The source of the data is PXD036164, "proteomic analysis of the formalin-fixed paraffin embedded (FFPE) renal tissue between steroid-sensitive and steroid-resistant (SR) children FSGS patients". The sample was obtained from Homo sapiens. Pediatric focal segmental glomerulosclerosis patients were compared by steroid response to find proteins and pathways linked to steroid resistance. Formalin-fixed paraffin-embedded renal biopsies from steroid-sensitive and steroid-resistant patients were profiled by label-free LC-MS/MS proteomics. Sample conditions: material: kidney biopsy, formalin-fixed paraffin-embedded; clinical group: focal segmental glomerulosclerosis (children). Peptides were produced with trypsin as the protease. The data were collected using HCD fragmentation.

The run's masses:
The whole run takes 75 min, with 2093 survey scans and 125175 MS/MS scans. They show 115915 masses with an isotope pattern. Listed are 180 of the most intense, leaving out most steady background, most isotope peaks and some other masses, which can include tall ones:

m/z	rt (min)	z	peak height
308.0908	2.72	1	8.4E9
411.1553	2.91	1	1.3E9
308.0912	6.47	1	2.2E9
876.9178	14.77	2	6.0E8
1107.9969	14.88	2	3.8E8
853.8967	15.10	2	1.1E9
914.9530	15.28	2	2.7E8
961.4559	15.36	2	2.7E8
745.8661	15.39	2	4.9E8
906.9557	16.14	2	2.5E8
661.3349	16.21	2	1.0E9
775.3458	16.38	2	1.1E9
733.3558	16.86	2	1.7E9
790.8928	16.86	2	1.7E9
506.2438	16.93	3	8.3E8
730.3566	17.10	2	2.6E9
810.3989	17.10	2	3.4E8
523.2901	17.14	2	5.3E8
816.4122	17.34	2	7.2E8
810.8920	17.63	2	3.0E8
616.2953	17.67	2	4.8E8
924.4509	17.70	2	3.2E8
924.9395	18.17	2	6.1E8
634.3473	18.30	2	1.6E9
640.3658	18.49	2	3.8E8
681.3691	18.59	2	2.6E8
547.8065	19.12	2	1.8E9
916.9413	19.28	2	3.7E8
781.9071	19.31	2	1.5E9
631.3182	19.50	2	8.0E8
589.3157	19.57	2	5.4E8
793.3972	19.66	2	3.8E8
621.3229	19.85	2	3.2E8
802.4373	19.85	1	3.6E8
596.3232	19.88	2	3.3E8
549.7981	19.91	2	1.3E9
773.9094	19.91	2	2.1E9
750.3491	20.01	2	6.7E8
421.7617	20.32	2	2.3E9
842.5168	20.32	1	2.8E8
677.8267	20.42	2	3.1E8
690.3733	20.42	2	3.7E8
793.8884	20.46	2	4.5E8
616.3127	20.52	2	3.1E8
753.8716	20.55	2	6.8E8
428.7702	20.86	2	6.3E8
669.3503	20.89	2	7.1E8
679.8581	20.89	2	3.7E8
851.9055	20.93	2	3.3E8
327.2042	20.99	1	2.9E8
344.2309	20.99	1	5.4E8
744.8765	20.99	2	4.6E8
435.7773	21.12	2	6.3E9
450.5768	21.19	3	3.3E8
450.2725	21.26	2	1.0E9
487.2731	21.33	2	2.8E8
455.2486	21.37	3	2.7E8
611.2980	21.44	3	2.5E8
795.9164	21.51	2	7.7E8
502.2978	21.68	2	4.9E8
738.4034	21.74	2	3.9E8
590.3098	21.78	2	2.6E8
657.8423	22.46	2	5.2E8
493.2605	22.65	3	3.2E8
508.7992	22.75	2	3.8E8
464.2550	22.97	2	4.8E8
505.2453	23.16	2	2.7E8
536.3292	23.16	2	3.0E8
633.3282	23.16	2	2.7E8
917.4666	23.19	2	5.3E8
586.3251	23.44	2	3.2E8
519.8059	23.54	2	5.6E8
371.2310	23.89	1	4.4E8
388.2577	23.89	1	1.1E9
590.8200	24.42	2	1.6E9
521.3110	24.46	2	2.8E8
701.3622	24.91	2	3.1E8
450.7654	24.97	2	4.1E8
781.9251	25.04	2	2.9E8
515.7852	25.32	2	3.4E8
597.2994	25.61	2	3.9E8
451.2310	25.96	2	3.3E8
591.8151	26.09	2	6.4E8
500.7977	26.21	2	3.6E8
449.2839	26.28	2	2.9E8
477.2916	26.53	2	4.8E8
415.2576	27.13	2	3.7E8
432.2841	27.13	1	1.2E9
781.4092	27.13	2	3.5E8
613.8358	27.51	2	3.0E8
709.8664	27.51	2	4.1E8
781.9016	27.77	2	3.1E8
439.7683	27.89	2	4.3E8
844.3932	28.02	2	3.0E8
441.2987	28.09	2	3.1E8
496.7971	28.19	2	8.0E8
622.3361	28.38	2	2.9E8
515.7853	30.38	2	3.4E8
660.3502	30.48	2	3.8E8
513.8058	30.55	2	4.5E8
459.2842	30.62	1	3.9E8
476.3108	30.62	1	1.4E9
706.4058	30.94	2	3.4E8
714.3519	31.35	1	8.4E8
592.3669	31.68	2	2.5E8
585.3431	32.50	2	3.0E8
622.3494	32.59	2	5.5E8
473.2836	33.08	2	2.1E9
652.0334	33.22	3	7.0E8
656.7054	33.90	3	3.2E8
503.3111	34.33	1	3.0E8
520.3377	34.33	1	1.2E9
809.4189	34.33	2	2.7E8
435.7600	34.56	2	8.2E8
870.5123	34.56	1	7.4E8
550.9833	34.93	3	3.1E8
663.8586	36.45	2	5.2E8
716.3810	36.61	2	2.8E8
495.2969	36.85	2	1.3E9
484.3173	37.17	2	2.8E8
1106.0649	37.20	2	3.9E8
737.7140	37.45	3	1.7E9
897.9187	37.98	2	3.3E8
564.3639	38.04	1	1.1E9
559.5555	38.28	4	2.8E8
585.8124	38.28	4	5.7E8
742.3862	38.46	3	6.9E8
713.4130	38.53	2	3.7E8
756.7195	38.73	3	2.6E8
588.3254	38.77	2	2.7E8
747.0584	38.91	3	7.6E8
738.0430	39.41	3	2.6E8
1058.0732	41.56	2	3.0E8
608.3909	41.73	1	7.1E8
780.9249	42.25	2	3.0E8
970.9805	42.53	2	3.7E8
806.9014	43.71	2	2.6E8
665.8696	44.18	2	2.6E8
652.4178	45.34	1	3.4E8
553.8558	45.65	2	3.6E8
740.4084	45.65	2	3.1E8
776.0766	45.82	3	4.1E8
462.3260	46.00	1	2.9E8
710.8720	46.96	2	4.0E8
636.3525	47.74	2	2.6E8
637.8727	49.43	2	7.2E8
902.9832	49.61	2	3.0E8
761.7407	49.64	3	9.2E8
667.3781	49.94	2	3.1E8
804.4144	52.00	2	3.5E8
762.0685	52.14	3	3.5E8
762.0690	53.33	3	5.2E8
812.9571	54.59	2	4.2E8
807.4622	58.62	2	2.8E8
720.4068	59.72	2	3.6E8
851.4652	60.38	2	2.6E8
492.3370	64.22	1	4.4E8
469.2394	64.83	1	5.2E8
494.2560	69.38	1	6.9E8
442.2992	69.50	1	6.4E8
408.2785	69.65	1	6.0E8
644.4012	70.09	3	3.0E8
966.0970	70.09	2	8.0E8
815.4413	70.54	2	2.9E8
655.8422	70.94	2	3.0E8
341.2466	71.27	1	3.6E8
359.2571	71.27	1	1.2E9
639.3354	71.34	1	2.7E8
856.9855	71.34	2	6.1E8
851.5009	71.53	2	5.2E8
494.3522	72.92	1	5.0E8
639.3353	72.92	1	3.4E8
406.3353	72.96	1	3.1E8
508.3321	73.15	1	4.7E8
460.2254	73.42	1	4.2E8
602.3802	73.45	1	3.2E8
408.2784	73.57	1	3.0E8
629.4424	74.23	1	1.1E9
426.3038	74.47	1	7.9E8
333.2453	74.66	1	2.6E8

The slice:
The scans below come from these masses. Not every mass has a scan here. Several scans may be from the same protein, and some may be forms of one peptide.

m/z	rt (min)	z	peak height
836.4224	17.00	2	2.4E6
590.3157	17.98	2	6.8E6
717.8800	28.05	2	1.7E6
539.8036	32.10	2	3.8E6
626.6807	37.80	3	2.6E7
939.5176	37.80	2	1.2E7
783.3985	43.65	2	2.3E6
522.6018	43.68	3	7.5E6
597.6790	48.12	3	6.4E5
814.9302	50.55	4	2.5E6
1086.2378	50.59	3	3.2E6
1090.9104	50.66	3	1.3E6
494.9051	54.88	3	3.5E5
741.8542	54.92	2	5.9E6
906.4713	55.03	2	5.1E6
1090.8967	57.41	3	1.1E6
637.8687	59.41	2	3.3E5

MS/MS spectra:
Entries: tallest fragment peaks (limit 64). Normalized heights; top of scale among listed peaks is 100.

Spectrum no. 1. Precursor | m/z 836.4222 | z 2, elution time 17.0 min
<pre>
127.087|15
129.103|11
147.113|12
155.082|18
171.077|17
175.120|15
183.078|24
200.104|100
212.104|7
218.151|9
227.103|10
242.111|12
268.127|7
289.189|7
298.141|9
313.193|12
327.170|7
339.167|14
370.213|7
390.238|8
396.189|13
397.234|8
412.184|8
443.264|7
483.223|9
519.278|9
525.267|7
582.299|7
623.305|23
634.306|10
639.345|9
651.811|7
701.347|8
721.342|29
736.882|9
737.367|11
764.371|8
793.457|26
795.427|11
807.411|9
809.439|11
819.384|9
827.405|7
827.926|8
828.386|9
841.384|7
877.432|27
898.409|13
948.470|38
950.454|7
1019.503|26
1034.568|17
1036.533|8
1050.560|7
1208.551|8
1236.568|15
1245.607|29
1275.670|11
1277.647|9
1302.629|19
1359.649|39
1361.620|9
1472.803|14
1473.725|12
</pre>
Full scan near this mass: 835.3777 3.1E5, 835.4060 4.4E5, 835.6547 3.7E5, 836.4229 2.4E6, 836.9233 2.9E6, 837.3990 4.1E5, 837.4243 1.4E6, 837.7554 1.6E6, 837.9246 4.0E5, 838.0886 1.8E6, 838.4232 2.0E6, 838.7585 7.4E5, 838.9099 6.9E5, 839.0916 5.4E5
Proposed sequence: AQLGGPEAAK[Formyl]SDETAAK
Estimated confidence: very likely, 90%
Also possible: none
Ions assigned: y1 = 147.11, y2 = 218.15, y3 = 289.19, y4 = 390.24, y5 = 519.28, y6 = 634.31, y7 = 721.34, y8 = 877.43, y9 = 948.47, y10 = 1019.50, y12 = 1245.61, y12++ = 623.31, y13 = 1302.63, y13++ = 651.81, y14 = 1359.65, b2 = 200.10, b3 = 313.19, b4 = 370.21, y1-H2O = 129.10, b2-NH3 = 183.08, precursor-H2O++ = 827.41, int. GP-CO = 127.09, int. GP = 155.08, int. GGP = 212.10, int. PE = 227.10, int. PEA = 298.14, int. PEAAK[Formyl] = 525.27

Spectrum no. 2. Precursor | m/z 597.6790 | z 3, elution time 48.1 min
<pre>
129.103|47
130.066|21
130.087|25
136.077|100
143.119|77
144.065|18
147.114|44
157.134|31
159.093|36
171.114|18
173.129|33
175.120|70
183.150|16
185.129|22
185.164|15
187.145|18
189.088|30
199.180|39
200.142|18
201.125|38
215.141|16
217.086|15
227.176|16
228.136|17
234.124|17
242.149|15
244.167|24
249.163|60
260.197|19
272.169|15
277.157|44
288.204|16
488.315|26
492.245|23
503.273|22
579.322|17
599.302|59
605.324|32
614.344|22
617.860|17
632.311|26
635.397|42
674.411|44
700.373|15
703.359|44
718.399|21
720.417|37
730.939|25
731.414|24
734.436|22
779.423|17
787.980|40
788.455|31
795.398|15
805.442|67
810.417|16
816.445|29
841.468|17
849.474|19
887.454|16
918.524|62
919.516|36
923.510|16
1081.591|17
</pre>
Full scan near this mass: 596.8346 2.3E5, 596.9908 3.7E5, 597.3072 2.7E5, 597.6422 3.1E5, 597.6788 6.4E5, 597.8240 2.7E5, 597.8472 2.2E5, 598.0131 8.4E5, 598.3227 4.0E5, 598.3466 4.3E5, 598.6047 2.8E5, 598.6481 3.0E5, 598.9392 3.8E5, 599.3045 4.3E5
Proposed sequence: DTNLIK[Dimethyl]TQDVFTVIR
Estimated confidence: very likely, 85%
Also possible: none
Ions assigned: y1 = 175.12, y2 = 288.20, y4 = 488.32, y5 = 635.40, y7 = 849.47, y10++ = 617.86, y11++ = 674.41, y12++ = 730.94, y13++ = 787.98, a2 = 189.09

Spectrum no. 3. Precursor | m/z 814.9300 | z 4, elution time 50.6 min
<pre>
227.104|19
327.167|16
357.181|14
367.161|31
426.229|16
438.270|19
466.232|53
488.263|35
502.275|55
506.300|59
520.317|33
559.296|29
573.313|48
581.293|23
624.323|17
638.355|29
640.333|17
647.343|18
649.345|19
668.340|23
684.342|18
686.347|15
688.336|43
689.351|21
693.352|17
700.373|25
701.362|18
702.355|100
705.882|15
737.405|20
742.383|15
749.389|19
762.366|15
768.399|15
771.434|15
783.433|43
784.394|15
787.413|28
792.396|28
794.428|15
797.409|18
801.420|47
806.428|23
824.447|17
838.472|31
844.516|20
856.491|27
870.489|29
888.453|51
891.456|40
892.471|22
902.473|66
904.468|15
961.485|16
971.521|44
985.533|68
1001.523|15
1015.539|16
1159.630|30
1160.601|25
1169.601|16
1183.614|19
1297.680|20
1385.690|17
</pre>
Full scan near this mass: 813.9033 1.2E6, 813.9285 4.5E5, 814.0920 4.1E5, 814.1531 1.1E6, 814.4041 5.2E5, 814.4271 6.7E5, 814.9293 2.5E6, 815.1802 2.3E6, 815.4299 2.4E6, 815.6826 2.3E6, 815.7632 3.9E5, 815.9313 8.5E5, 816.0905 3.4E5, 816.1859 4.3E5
Proposed sequence: unassigned

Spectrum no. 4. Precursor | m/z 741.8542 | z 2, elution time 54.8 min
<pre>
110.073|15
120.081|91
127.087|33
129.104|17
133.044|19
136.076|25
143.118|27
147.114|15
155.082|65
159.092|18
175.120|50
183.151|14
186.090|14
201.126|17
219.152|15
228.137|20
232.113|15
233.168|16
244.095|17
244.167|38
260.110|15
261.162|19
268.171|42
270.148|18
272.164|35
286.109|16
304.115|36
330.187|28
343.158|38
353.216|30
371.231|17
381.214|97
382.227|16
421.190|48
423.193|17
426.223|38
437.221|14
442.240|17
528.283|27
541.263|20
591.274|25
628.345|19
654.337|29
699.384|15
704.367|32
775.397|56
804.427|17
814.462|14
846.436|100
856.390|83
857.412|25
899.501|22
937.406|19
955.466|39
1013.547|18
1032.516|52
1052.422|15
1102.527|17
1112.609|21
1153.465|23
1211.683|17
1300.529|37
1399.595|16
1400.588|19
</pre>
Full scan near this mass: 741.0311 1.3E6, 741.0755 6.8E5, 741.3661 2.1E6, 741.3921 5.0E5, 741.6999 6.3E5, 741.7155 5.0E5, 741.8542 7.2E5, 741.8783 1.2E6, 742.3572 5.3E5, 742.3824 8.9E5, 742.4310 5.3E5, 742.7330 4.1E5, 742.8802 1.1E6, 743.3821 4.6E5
Proposed sequence: TSDFWAALEEASR
Estimated confidence: near certain, 99%
Also possible: none
Ions assigned: y1 = 175.12, y5 = 591.27, y6 = 704.37, y7 = 775.40, y8 = 846.44, y9 = 1032.52, b3 = 304.12, imm F = 120.08, imm W = 159.09

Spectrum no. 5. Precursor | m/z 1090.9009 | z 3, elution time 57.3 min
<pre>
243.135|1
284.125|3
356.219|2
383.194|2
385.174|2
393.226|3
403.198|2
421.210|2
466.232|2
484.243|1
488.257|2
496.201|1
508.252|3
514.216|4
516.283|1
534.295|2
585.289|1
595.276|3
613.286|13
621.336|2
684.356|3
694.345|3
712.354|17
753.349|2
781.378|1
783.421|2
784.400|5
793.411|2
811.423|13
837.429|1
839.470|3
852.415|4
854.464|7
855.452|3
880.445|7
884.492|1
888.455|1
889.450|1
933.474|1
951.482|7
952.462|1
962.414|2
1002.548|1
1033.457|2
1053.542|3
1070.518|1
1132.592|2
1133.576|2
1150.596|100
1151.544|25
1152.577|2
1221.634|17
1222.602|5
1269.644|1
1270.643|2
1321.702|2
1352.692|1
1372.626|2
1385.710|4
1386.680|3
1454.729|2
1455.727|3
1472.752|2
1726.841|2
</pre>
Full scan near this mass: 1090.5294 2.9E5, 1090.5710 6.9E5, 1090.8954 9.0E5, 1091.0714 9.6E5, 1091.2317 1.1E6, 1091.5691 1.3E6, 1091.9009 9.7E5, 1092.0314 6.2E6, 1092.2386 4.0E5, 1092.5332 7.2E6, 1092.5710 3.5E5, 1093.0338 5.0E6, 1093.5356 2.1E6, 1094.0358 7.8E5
Proposed sequence: K[Formyl]YTLPPGVDPTQVSSSLSPEGTLTVEAPM[Oxidation]PK
Estimated confidence: long shot, 35%
Also possible: none
Ions assigned: y4 = 488.26, y8 = 888.46, y13 = 1385.71, y15++ = 793.41, y17++ = 880.45, b3 = 421.21, b4 = 534.30, b8 = 884.49, y12-H2O = 1270.64, y13-CH4SO = 1321.70, y13-H2O++ = 684.36, y14-H2O = 1454.73, b3-H2O = 403.20, b4-H2O = 516.28, y8 isotope = 889.45, y14-H2O isotope = 1455.73

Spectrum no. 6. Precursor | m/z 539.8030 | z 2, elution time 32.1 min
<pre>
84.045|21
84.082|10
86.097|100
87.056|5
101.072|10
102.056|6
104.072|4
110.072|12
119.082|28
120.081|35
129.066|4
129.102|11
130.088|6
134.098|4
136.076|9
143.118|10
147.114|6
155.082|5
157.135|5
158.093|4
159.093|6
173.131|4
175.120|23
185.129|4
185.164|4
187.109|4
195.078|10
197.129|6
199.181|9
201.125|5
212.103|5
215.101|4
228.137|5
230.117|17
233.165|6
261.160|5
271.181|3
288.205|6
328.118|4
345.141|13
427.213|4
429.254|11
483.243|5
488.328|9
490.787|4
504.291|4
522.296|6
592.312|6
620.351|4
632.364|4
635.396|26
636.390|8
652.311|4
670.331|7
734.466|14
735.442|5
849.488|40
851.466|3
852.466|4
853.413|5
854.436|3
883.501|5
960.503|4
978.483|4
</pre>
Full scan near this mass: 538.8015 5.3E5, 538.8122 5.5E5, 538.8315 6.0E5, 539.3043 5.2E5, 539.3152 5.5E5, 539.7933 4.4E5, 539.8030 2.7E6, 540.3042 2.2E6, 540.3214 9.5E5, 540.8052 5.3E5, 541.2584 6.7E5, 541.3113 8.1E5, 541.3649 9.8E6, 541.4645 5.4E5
Relative to scan 2, this peptide measures about 712.42 Da lighter. Recurring here: that scan's y1, y2, y5 and y7.
Proposed sequence: TQDVFTVIR
Estimated confidence: near certain, 99%
Also possible: none
Ions assigned: y1 = 175.12, y2 = 288.21, y4 = 488.33, y5 = 635.40, y6 = 734.47, y7 = 849.49, b2 = 230.12, b3 = 345.14, y1-NH3 = 158.09, y2-NH3 = 271.18, y8-NH3 = 960.50, b2-H2O = 212.10, b3-NH3 = 328.12, int. TV-CO = 173.13, int. TV = 201.13, imm Q-NH3 = 84.05, imm L/I = 86.10, imm Q = 101.07, imm F = 120.08

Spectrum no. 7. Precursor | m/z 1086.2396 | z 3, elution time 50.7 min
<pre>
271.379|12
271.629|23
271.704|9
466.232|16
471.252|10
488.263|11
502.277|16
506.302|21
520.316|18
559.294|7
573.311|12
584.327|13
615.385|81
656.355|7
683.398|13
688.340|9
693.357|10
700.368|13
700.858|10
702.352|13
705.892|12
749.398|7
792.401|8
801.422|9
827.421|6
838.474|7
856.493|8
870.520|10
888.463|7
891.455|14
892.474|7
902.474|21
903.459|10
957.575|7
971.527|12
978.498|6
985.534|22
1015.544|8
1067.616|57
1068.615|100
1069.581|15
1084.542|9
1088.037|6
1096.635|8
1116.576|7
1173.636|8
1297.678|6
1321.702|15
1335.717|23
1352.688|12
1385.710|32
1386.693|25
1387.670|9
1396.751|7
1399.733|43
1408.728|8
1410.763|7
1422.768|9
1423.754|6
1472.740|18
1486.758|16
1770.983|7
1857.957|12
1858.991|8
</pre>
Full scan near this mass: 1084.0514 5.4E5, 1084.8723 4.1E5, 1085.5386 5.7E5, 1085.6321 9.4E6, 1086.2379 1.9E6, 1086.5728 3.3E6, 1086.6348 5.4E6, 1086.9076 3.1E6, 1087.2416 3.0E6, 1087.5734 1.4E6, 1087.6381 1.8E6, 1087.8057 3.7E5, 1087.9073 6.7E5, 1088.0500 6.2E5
Proposed sequence: no peptide assigned

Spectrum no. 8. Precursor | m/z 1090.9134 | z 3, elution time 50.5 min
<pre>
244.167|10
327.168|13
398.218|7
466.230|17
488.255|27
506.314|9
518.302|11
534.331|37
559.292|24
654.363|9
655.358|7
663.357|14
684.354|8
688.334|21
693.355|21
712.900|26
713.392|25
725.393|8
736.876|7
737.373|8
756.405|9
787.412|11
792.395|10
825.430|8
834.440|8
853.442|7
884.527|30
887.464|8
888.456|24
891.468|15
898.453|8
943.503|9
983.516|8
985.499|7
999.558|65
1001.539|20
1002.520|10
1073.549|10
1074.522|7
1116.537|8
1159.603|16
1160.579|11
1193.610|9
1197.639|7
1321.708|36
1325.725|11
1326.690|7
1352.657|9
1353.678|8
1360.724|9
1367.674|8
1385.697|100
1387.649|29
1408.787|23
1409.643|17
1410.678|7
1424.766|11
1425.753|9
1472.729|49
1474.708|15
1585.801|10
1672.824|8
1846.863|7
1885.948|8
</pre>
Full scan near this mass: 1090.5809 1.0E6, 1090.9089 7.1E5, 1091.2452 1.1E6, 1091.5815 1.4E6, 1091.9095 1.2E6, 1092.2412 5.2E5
Proposed sequence: K[Dimethyl]YTLPPGVDPTQVSSSLSPEGTLTVEAPM[Oxidation]PK
Estimated confidence: likely, 70%
Also possible: K[Dimethyl]YTLPPGVDPTQVSSSLSPEGTLTVEAP[Oxidation]MPK [long shot, 10%]
The site of the modification is ambiguous.
Ions assigned (best match): y2 = 244.17, y4 = 488.26, y5 = 559.29, y6 = 688.33, y7 = 787.41, y8 = 888.46, y9 = 1001.54, y11 = 1159.60, y13 = 1385.70, y13++ = 693.36, y14 = 1472.73, y14++ = 736.88, y15 = 1585.80, y16 = 1672.82, y28++ = 1425.75, b4 = 534.33, b8 = 884.53, b9 = 999.56, b11 = 1197.64, b12 = 1325.73, b12++ = 663.36, b13 = 1424.77, b13++ = 712.90, b14++ = 756.41, b18++ = 943.50, y9-H2O = 983.52, y13-CH4SO = 1321.71, y13-H2O = 1367.67, y13-H2O++ = 684.35, b12-H2O++ = 654.36, b16-H2O++ = 834.44, b17-NH3++ = 891.47, int. PTQ = 327.17, int. PPGVD = 466.23, y14++ isotope = 737.37

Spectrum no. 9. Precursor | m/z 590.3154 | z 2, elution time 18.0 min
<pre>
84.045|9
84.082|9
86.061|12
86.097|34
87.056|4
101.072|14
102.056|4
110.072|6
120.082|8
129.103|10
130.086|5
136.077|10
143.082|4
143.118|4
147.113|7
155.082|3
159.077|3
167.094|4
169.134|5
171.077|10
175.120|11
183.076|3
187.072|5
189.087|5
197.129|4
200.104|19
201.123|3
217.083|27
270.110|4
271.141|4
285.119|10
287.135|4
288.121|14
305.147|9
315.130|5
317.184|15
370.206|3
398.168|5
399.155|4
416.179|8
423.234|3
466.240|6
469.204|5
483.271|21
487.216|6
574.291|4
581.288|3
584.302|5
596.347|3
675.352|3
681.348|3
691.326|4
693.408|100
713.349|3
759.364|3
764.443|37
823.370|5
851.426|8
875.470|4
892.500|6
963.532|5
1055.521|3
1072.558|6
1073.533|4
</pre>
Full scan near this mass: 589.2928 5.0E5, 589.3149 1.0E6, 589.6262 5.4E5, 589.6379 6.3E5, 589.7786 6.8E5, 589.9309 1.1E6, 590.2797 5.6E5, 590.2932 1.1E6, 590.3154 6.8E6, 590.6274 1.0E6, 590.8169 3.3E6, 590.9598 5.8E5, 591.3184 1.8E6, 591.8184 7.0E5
Proposed sequence: TDAQAPLPGGPR
Estimated confidence: near certain, 99%
Also possible: none
Ions assigned: y1 = 175.12, y5 = 483.27, y6 = 596.35, y7 = 693.41, y8 = 764.44, y9 = 892.50, y10 = 963.53, b2 = 217.08, b3 = 288.12, b4 = 416.18, b5 = 487.22, b9 = 851.43, y5-NH3 = 466.24, y9-NH3 = 875.47, b3-H2O = 270.11, b4-H2O = 398.17, b4-NH3 = 399.16, b5-H2O = 469.20, a2 = 189.09, int. PG = 155.08, int. DA-CO = 159.08, int. DA = 187.07, int. AQ = 200.10, int. AQA = 271.14, int. DAQ = 315.13, imm Q-NH3 = 84.05, imm L/I = 86.10, imm Q = 101.07

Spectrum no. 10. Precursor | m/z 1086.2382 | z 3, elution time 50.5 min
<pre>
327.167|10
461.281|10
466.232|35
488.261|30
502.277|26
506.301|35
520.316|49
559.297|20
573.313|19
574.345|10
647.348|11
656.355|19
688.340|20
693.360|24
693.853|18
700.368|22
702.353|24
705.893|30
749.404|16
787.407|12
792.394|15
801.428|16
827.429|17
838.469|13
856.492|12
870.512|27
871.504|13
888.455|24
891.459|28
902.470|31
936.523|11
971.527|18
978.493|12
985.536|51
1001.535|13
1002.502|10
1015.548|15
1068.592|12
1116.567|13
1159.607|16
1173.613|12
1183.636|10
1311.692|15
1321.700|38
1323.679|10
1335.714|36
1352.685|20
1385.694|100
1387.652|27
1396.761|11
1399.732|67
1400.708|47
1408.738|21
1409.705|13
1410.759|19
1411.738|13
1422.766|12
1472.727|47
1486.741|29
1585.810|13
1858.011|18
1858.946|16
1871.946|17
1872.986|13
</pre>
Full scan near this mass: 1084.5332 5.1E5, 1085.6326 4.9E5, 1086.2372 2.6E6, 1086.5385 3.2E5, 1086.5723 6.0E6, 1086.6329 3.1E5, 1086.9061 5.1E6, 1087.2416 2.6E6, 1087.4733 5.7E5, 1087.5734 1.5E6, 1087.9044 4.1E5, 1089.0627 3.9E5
Proposed sequence: K[Methyl]YTLPPGVDPTQVSSSLSPEGTLTVEAPM[Oxidation]PK
Estimated confidence: toss-up, 50%
Also possible: K[Methyl]YTLPPGVDPTQVSSSLSPEGTLTVEAP[Oxidation]MPK [long shot, 15%]; K[Methyl]YTLPPGVDPTQVSSSLSPEGTLTVEAPMP[Oxidation]K [long shot, 15%]; KYTLPPGVD[Methyl]PTQVSSSLSPEGTLTVEAPM[Oxidation]PK [long shot, 5%]
The site of the modification is ambiguous.
Ions assigned (best match): y4 = 488.26, y5 = 559.30, y6 = 688.34, y7 = 787.41, y8 = 888.46, y9 = 1001.54, y11 = 1159.61, y13 = 1385.69, y13++ = 693.36, y14 = 1472.73, y15 = 1585.81, b4 = 520.32, b8 = 870.51, b9 = 985.54, b11 = 1183.64, b12 = 1311.69, b12++ = 656.36, b13 = 1410.76, b13++ = 705.89, b14++ = 749.40, b18 = 1871.95, y13-CH4SO = 1321.70, y14-CH4SO = 1408.74, b12-H2O++ = 647.35, b16-H2O++ = 827.43, int. PTQ = 327.17, int. PPGVD = 466.23

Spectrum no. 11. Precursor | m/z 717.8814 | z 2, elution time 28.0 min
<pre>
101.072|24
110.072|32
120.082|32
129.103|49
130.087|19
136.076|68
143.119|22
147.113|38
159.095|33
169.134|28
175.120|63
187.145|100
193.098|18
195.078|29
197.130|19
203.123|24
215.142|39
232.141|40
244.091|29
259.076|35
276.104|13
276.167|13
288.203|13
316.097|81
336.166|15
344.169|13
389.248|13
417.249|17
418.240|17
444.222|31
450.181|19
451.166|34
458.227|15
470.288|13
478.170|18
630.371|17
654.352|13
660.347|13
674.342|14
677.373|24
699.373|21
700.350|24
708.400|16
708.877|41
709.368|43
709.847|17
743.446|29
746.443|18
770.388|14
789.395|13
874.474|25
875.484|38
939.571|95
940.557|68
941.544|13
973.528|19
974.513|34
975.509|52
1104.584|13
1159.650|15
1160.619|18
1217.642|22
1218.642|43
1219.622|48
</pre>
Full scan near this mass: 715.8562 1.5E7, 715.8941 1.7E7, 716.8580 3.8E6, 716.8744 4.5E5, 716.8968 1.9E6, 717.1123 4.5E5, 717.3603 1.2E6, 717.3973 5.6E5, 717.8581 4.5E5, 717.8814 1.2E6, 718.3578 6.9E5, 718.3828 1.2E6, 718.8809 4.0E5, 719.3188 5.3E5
Proposed sequence: QM[Oxidation]GYPVLNVNGVK
Estimated confidence: very likely, 90%
Also possible: none
Ions assigned: y1 = 147.11, y4 = 417.25, y6 = 630.37, y7 = 743.45, y9 = 939.57, y9++ = 470.29, y11 = 1159.65, b2 = 276.10, y1-H2O = 129.10, y1-NH3 = 130.09, b2-NH3 = 259.08, b3-NH3 = 316.10, b4-H2O = 478.17, a1 = 101.07, precursor-H2O++ = 708.88, precursor-NH3++ = 709.37, imm Y = 136.08

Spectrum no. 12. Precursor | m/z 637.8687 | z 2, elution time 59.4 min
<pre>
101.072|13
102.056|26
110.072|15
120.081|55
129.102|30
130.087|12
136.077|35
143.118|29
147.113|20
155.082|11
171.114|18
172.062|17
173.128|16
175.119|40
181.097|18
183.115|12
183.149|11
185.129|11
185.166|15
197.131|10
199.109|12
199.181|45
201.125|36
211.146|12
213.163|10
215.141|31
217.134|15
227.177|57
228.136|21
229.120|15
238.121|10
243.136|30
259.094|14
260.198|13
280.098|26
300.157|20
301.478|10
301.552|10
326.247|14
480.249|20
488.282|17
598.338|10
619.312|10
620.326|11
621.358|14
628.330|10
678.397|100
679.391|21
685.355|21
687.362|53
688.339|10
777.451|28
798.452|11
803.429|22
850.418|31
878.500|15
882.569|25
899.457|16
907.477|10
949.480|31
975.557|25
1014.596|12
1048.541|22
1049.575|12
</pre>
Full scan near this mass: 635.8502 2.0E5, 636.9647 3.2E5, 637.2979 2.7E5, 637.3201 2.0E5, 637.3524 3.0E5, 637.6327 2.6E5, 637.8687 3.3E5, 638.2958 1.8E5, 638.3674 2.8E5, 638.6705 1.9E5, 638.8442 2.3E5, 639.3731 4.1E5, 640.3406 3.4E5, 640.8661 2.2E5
Proposed sequence: [Formyl]-TLGPTVGGLLYR
Estimated confidence: likely, 65%
Also possible: none
Ions assigned: y1 = 175.12, y6 = 678.40, y7 = 777.45, y8 = 878.50, y9 = 975.56, y9++ = 488.28, b2 = 243.14, b3 = 300.16, b5-H2O = 480.25, a1 = 102.06, a2 = 215.14, int. GGL = 228.14, imm Y = 136.08

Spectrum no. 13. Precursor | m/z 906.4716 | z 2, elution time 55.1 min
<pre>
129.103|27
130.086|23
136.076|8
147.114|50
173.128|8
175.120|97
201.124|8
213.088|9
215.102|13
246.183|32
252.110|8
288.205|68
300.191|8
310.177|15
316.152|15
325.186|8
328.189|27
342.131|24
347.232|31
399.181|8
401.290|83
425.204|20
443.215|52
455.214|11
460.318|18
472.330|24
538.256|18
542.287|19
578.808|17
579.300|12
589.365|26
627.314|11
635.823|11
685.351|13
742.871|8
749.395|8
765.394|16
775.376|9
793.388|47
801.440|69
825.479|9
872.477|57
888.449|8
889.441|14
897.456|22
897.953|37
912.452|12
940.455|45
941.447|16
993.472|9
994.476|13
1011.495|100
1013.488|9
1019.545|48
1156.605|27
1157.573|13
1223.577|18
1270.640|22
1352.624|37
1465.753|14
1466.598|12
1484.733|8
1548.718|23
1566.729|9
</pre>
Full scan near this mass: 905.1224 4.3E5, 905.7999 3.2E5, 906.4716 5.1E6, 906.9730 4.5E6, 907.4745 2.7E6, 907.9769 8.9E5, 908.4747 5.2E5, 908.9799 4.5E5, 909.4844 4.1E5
Proposed sequence: [Formyl]-VSLDVNHFAPDELTVK
Estimated confidence: very likely, 85%
Also possible: none
Ions assigned: y1 = 147.11, y2 = 246.18, y3 = 347.23, y4 = 460.32, y5 = 589.37, y7 = 801.44, y8 = 872.48, y9 = 1019.55, y10 = 1156.61, y10++ = 578.81, y11 = 1270.64, y11++ = 635.82, y12++ = 685.35, y13 = 1484.73, y13++ = 742.87, b2 = 215.10, b3 = 328.19, b4 = 443.22, b5 = 542.29, b7 = 793.39, b8 = 940.46, b9 = 1011.50, b11 = 1223.58, b12 = 1352.62, b14 = 1566.73, y1-H2O = 129.10, y1-NH3 = 130.09, y11-NH3++ = 627.31, b3-H2O = 310.18, b4-H2O = 425.20, b7-H2O = 775.38, b9-H2O = 993.47, b9-NH3 = 994.48, b14-H2O = 1548.72, a3 = 300.19, a7 = 765.39, precursor-H2O++ = 897.46, precursor-NH3++ = 897.95, int. SL-CO = 173.13, int. SL = 201.12, int. PD = 213.09, int. NH = 252.11, int. SLD = 316.15, int. PDE = 342.13, int. NHF = 399.18, int. PDEL = 455.21

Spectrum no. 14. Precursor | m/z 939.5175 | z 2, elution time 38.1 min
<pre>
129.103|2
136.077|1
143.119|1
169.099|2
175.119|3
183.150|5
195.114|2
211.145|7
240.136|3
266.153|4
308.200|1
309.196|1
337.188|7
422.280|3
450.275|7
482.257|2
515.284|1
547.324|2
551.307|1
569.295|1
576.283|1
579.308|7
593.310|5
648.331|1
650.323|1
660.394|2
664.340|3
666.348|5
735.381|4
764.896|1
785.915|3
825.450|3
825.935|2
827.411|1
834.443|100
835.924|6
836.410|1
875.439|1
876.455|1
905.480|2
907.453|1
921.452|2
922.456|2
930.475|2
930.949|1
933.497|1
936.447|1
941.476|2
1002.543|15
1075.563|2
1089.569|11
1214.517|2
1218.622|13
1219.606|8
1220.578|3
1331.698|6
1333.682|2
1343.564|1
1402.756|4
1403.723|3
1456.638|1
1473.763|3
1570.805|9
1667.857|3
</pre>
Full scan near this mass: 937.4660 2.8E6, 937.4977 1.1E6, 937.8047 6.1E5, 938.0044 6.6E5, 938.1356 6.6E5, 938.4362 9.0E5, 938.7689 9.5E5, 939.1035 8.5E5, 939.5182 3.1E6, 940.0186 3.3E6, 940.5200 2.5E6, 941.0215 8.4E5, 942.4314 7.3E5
Proposed sequence: PLPPAAIESPAVAAPAYSR
Estimated confidence: near certain, 99%
Also possible: none
Ions assigned: y1 = 175.12, y5 = 593.31, y6 = 664.34, y7 = 735.38, y8 = 834.44, y9 = 905.48, y10 = 1002.54, y11 = 1089.57, y12 = 1218.62, y13 = 1331.70, y13++ = 666.35, y14 = 1402.76, y15 = 1473.76, y16 = 1570.81, y16++ = 785.92, y17 = 1667.86, b2 = 211.15, b3 = 308.20, b6 = 547.32, y5-NH3 = 576.28, y17-H2O++ = 825.45, y17-NH3++ = 825.94, a2 = 183.15, int. PA = 169.10, int. PP = 195.11, int. PAA = 240.14, int. PPA = 266.15, int. PPAA = 337.19, int. PAAIE = 482.26, int. PAAIES = 569.30, imm Y = 136.08

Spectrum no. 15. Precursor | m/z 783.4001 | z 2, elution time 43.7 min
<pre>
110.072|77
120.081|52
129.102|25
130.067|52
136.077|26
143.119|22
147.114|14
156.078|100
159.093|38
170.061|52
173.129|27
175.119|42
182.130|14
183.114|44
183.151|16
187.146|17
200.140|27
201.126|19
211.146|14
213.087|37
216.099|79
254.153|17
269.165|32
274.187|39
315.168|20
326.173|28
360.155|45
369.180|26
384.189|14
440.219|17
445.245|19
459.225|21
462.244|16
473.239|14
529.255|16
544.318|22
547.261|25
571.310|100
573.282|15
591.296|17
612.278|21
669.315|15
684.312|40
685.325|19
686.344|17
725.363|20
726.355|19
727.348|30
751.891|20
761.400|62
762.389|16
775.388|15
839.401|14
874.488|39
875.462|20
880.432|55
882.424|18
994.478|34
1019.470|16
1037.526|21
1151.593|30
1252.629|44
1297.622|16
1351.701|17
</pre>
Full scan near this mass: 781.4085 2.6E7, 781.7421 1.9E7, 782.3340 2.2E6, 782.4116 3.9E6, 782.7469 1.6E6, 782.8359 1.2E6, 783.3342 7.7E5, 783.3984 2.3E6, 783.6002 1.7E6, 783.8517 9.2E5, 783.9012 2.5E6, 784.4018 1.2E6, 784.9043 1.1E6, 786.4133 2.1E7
Proposed sequence: LPDFVNPVHYDLH
Estimated confidence: near certain, 99%
Also possible: none
Ions assigned: y1 = 156.08, y2 = 269.17, y3 = 384.19, y4 = 547.26, y5 = 684.31, y7 = 880.43, y8 = 994.48, b2 = 211.15, b3 = 326.17, b4 = 473.24, b6 = 686.34, b11 = 1297.62, b6-NH3 = 669.32, a2 = 183.15, a4 = 445.25, int. PDF = 360.16, int. PDFV = 459.23, int. PVHYD = 612.28, int. PVHYDL = 725.36, imm H = 110.07, imm F = 120.08, imm Y = 136.08

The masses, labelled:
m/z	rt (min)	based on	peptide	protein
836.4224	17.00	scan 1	AQLGGPEAAK[Formyl]SDETAAK	HSPB1
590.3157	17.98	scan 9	TDAQAPLPGGPR	SLC67A1
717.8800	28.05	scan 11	QM[Oxidation]GYPVLNVNGVK	ENPEP
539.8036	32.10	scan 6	TQDVFTVIR	ENPEP
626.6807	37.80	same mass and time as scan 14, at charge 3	PLPPAAIESPAVAAPAYSR	HSPB1
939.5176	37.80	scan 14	PLPPAAIESPAVAAPAYSR	HSPB1
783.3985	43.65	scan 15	LPDFVNPVHYDLH	ENPEP
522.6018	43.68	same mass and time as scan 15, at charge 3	LPDFVNPVHYDLH	ENPEP
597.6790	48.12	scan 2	DTNLIK[Dimethyl]TQDVFTVIR	ENPEP
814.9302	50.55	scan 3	unknown	-
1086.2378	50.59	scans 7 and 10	K[Methyl]YTLPPGVDPTQVSSSLSPEGTLTVEAPM[Oxidation]PK (site uncertain)	HSPB1
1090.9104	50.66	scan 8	K[Dimethyl]YTLPPGVDPTQVSSSLSPEGTLTVEAPM[Oxidation]PK (site uncertain)	HSPB1
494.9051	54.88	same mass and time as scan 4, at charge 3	TSDFWAALEEASR	ENPEP
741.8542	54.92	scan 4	TSDFWAALEEASR	ENPEP
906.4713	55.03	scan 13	[Formyl]-VSLDVNHFAPDELTVK	HSPB1
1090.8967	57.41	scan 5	K[Formyl]YTLPPGVDPTQVSSSLSPEGTLTVEAPM[Oxidation]PK (only a guess)	HSPB1, if the peptide is right
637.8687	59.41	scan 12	[Formyl]-TLGPTVGGLLYR (uncertain)	SLC67A1, if the peptide is right

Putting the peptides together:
- Scans 1, 8, 10, 13 and 14: 4 peptides of Heat shock protein beta-1 (HSPB1, P04792). These scans cover residues 57-75, 97-112, 141-171 and 189-205 of its 205 residues. Scan 5 may belong here too.
- Scans 2, 4, 6, 11 and 15: 5 peptides of Glutamyl aminopeptidase (ENPEP, Q07075). These scans cover residues 93-105, 516-528, 541-553 and 841-855 of its 957 residues.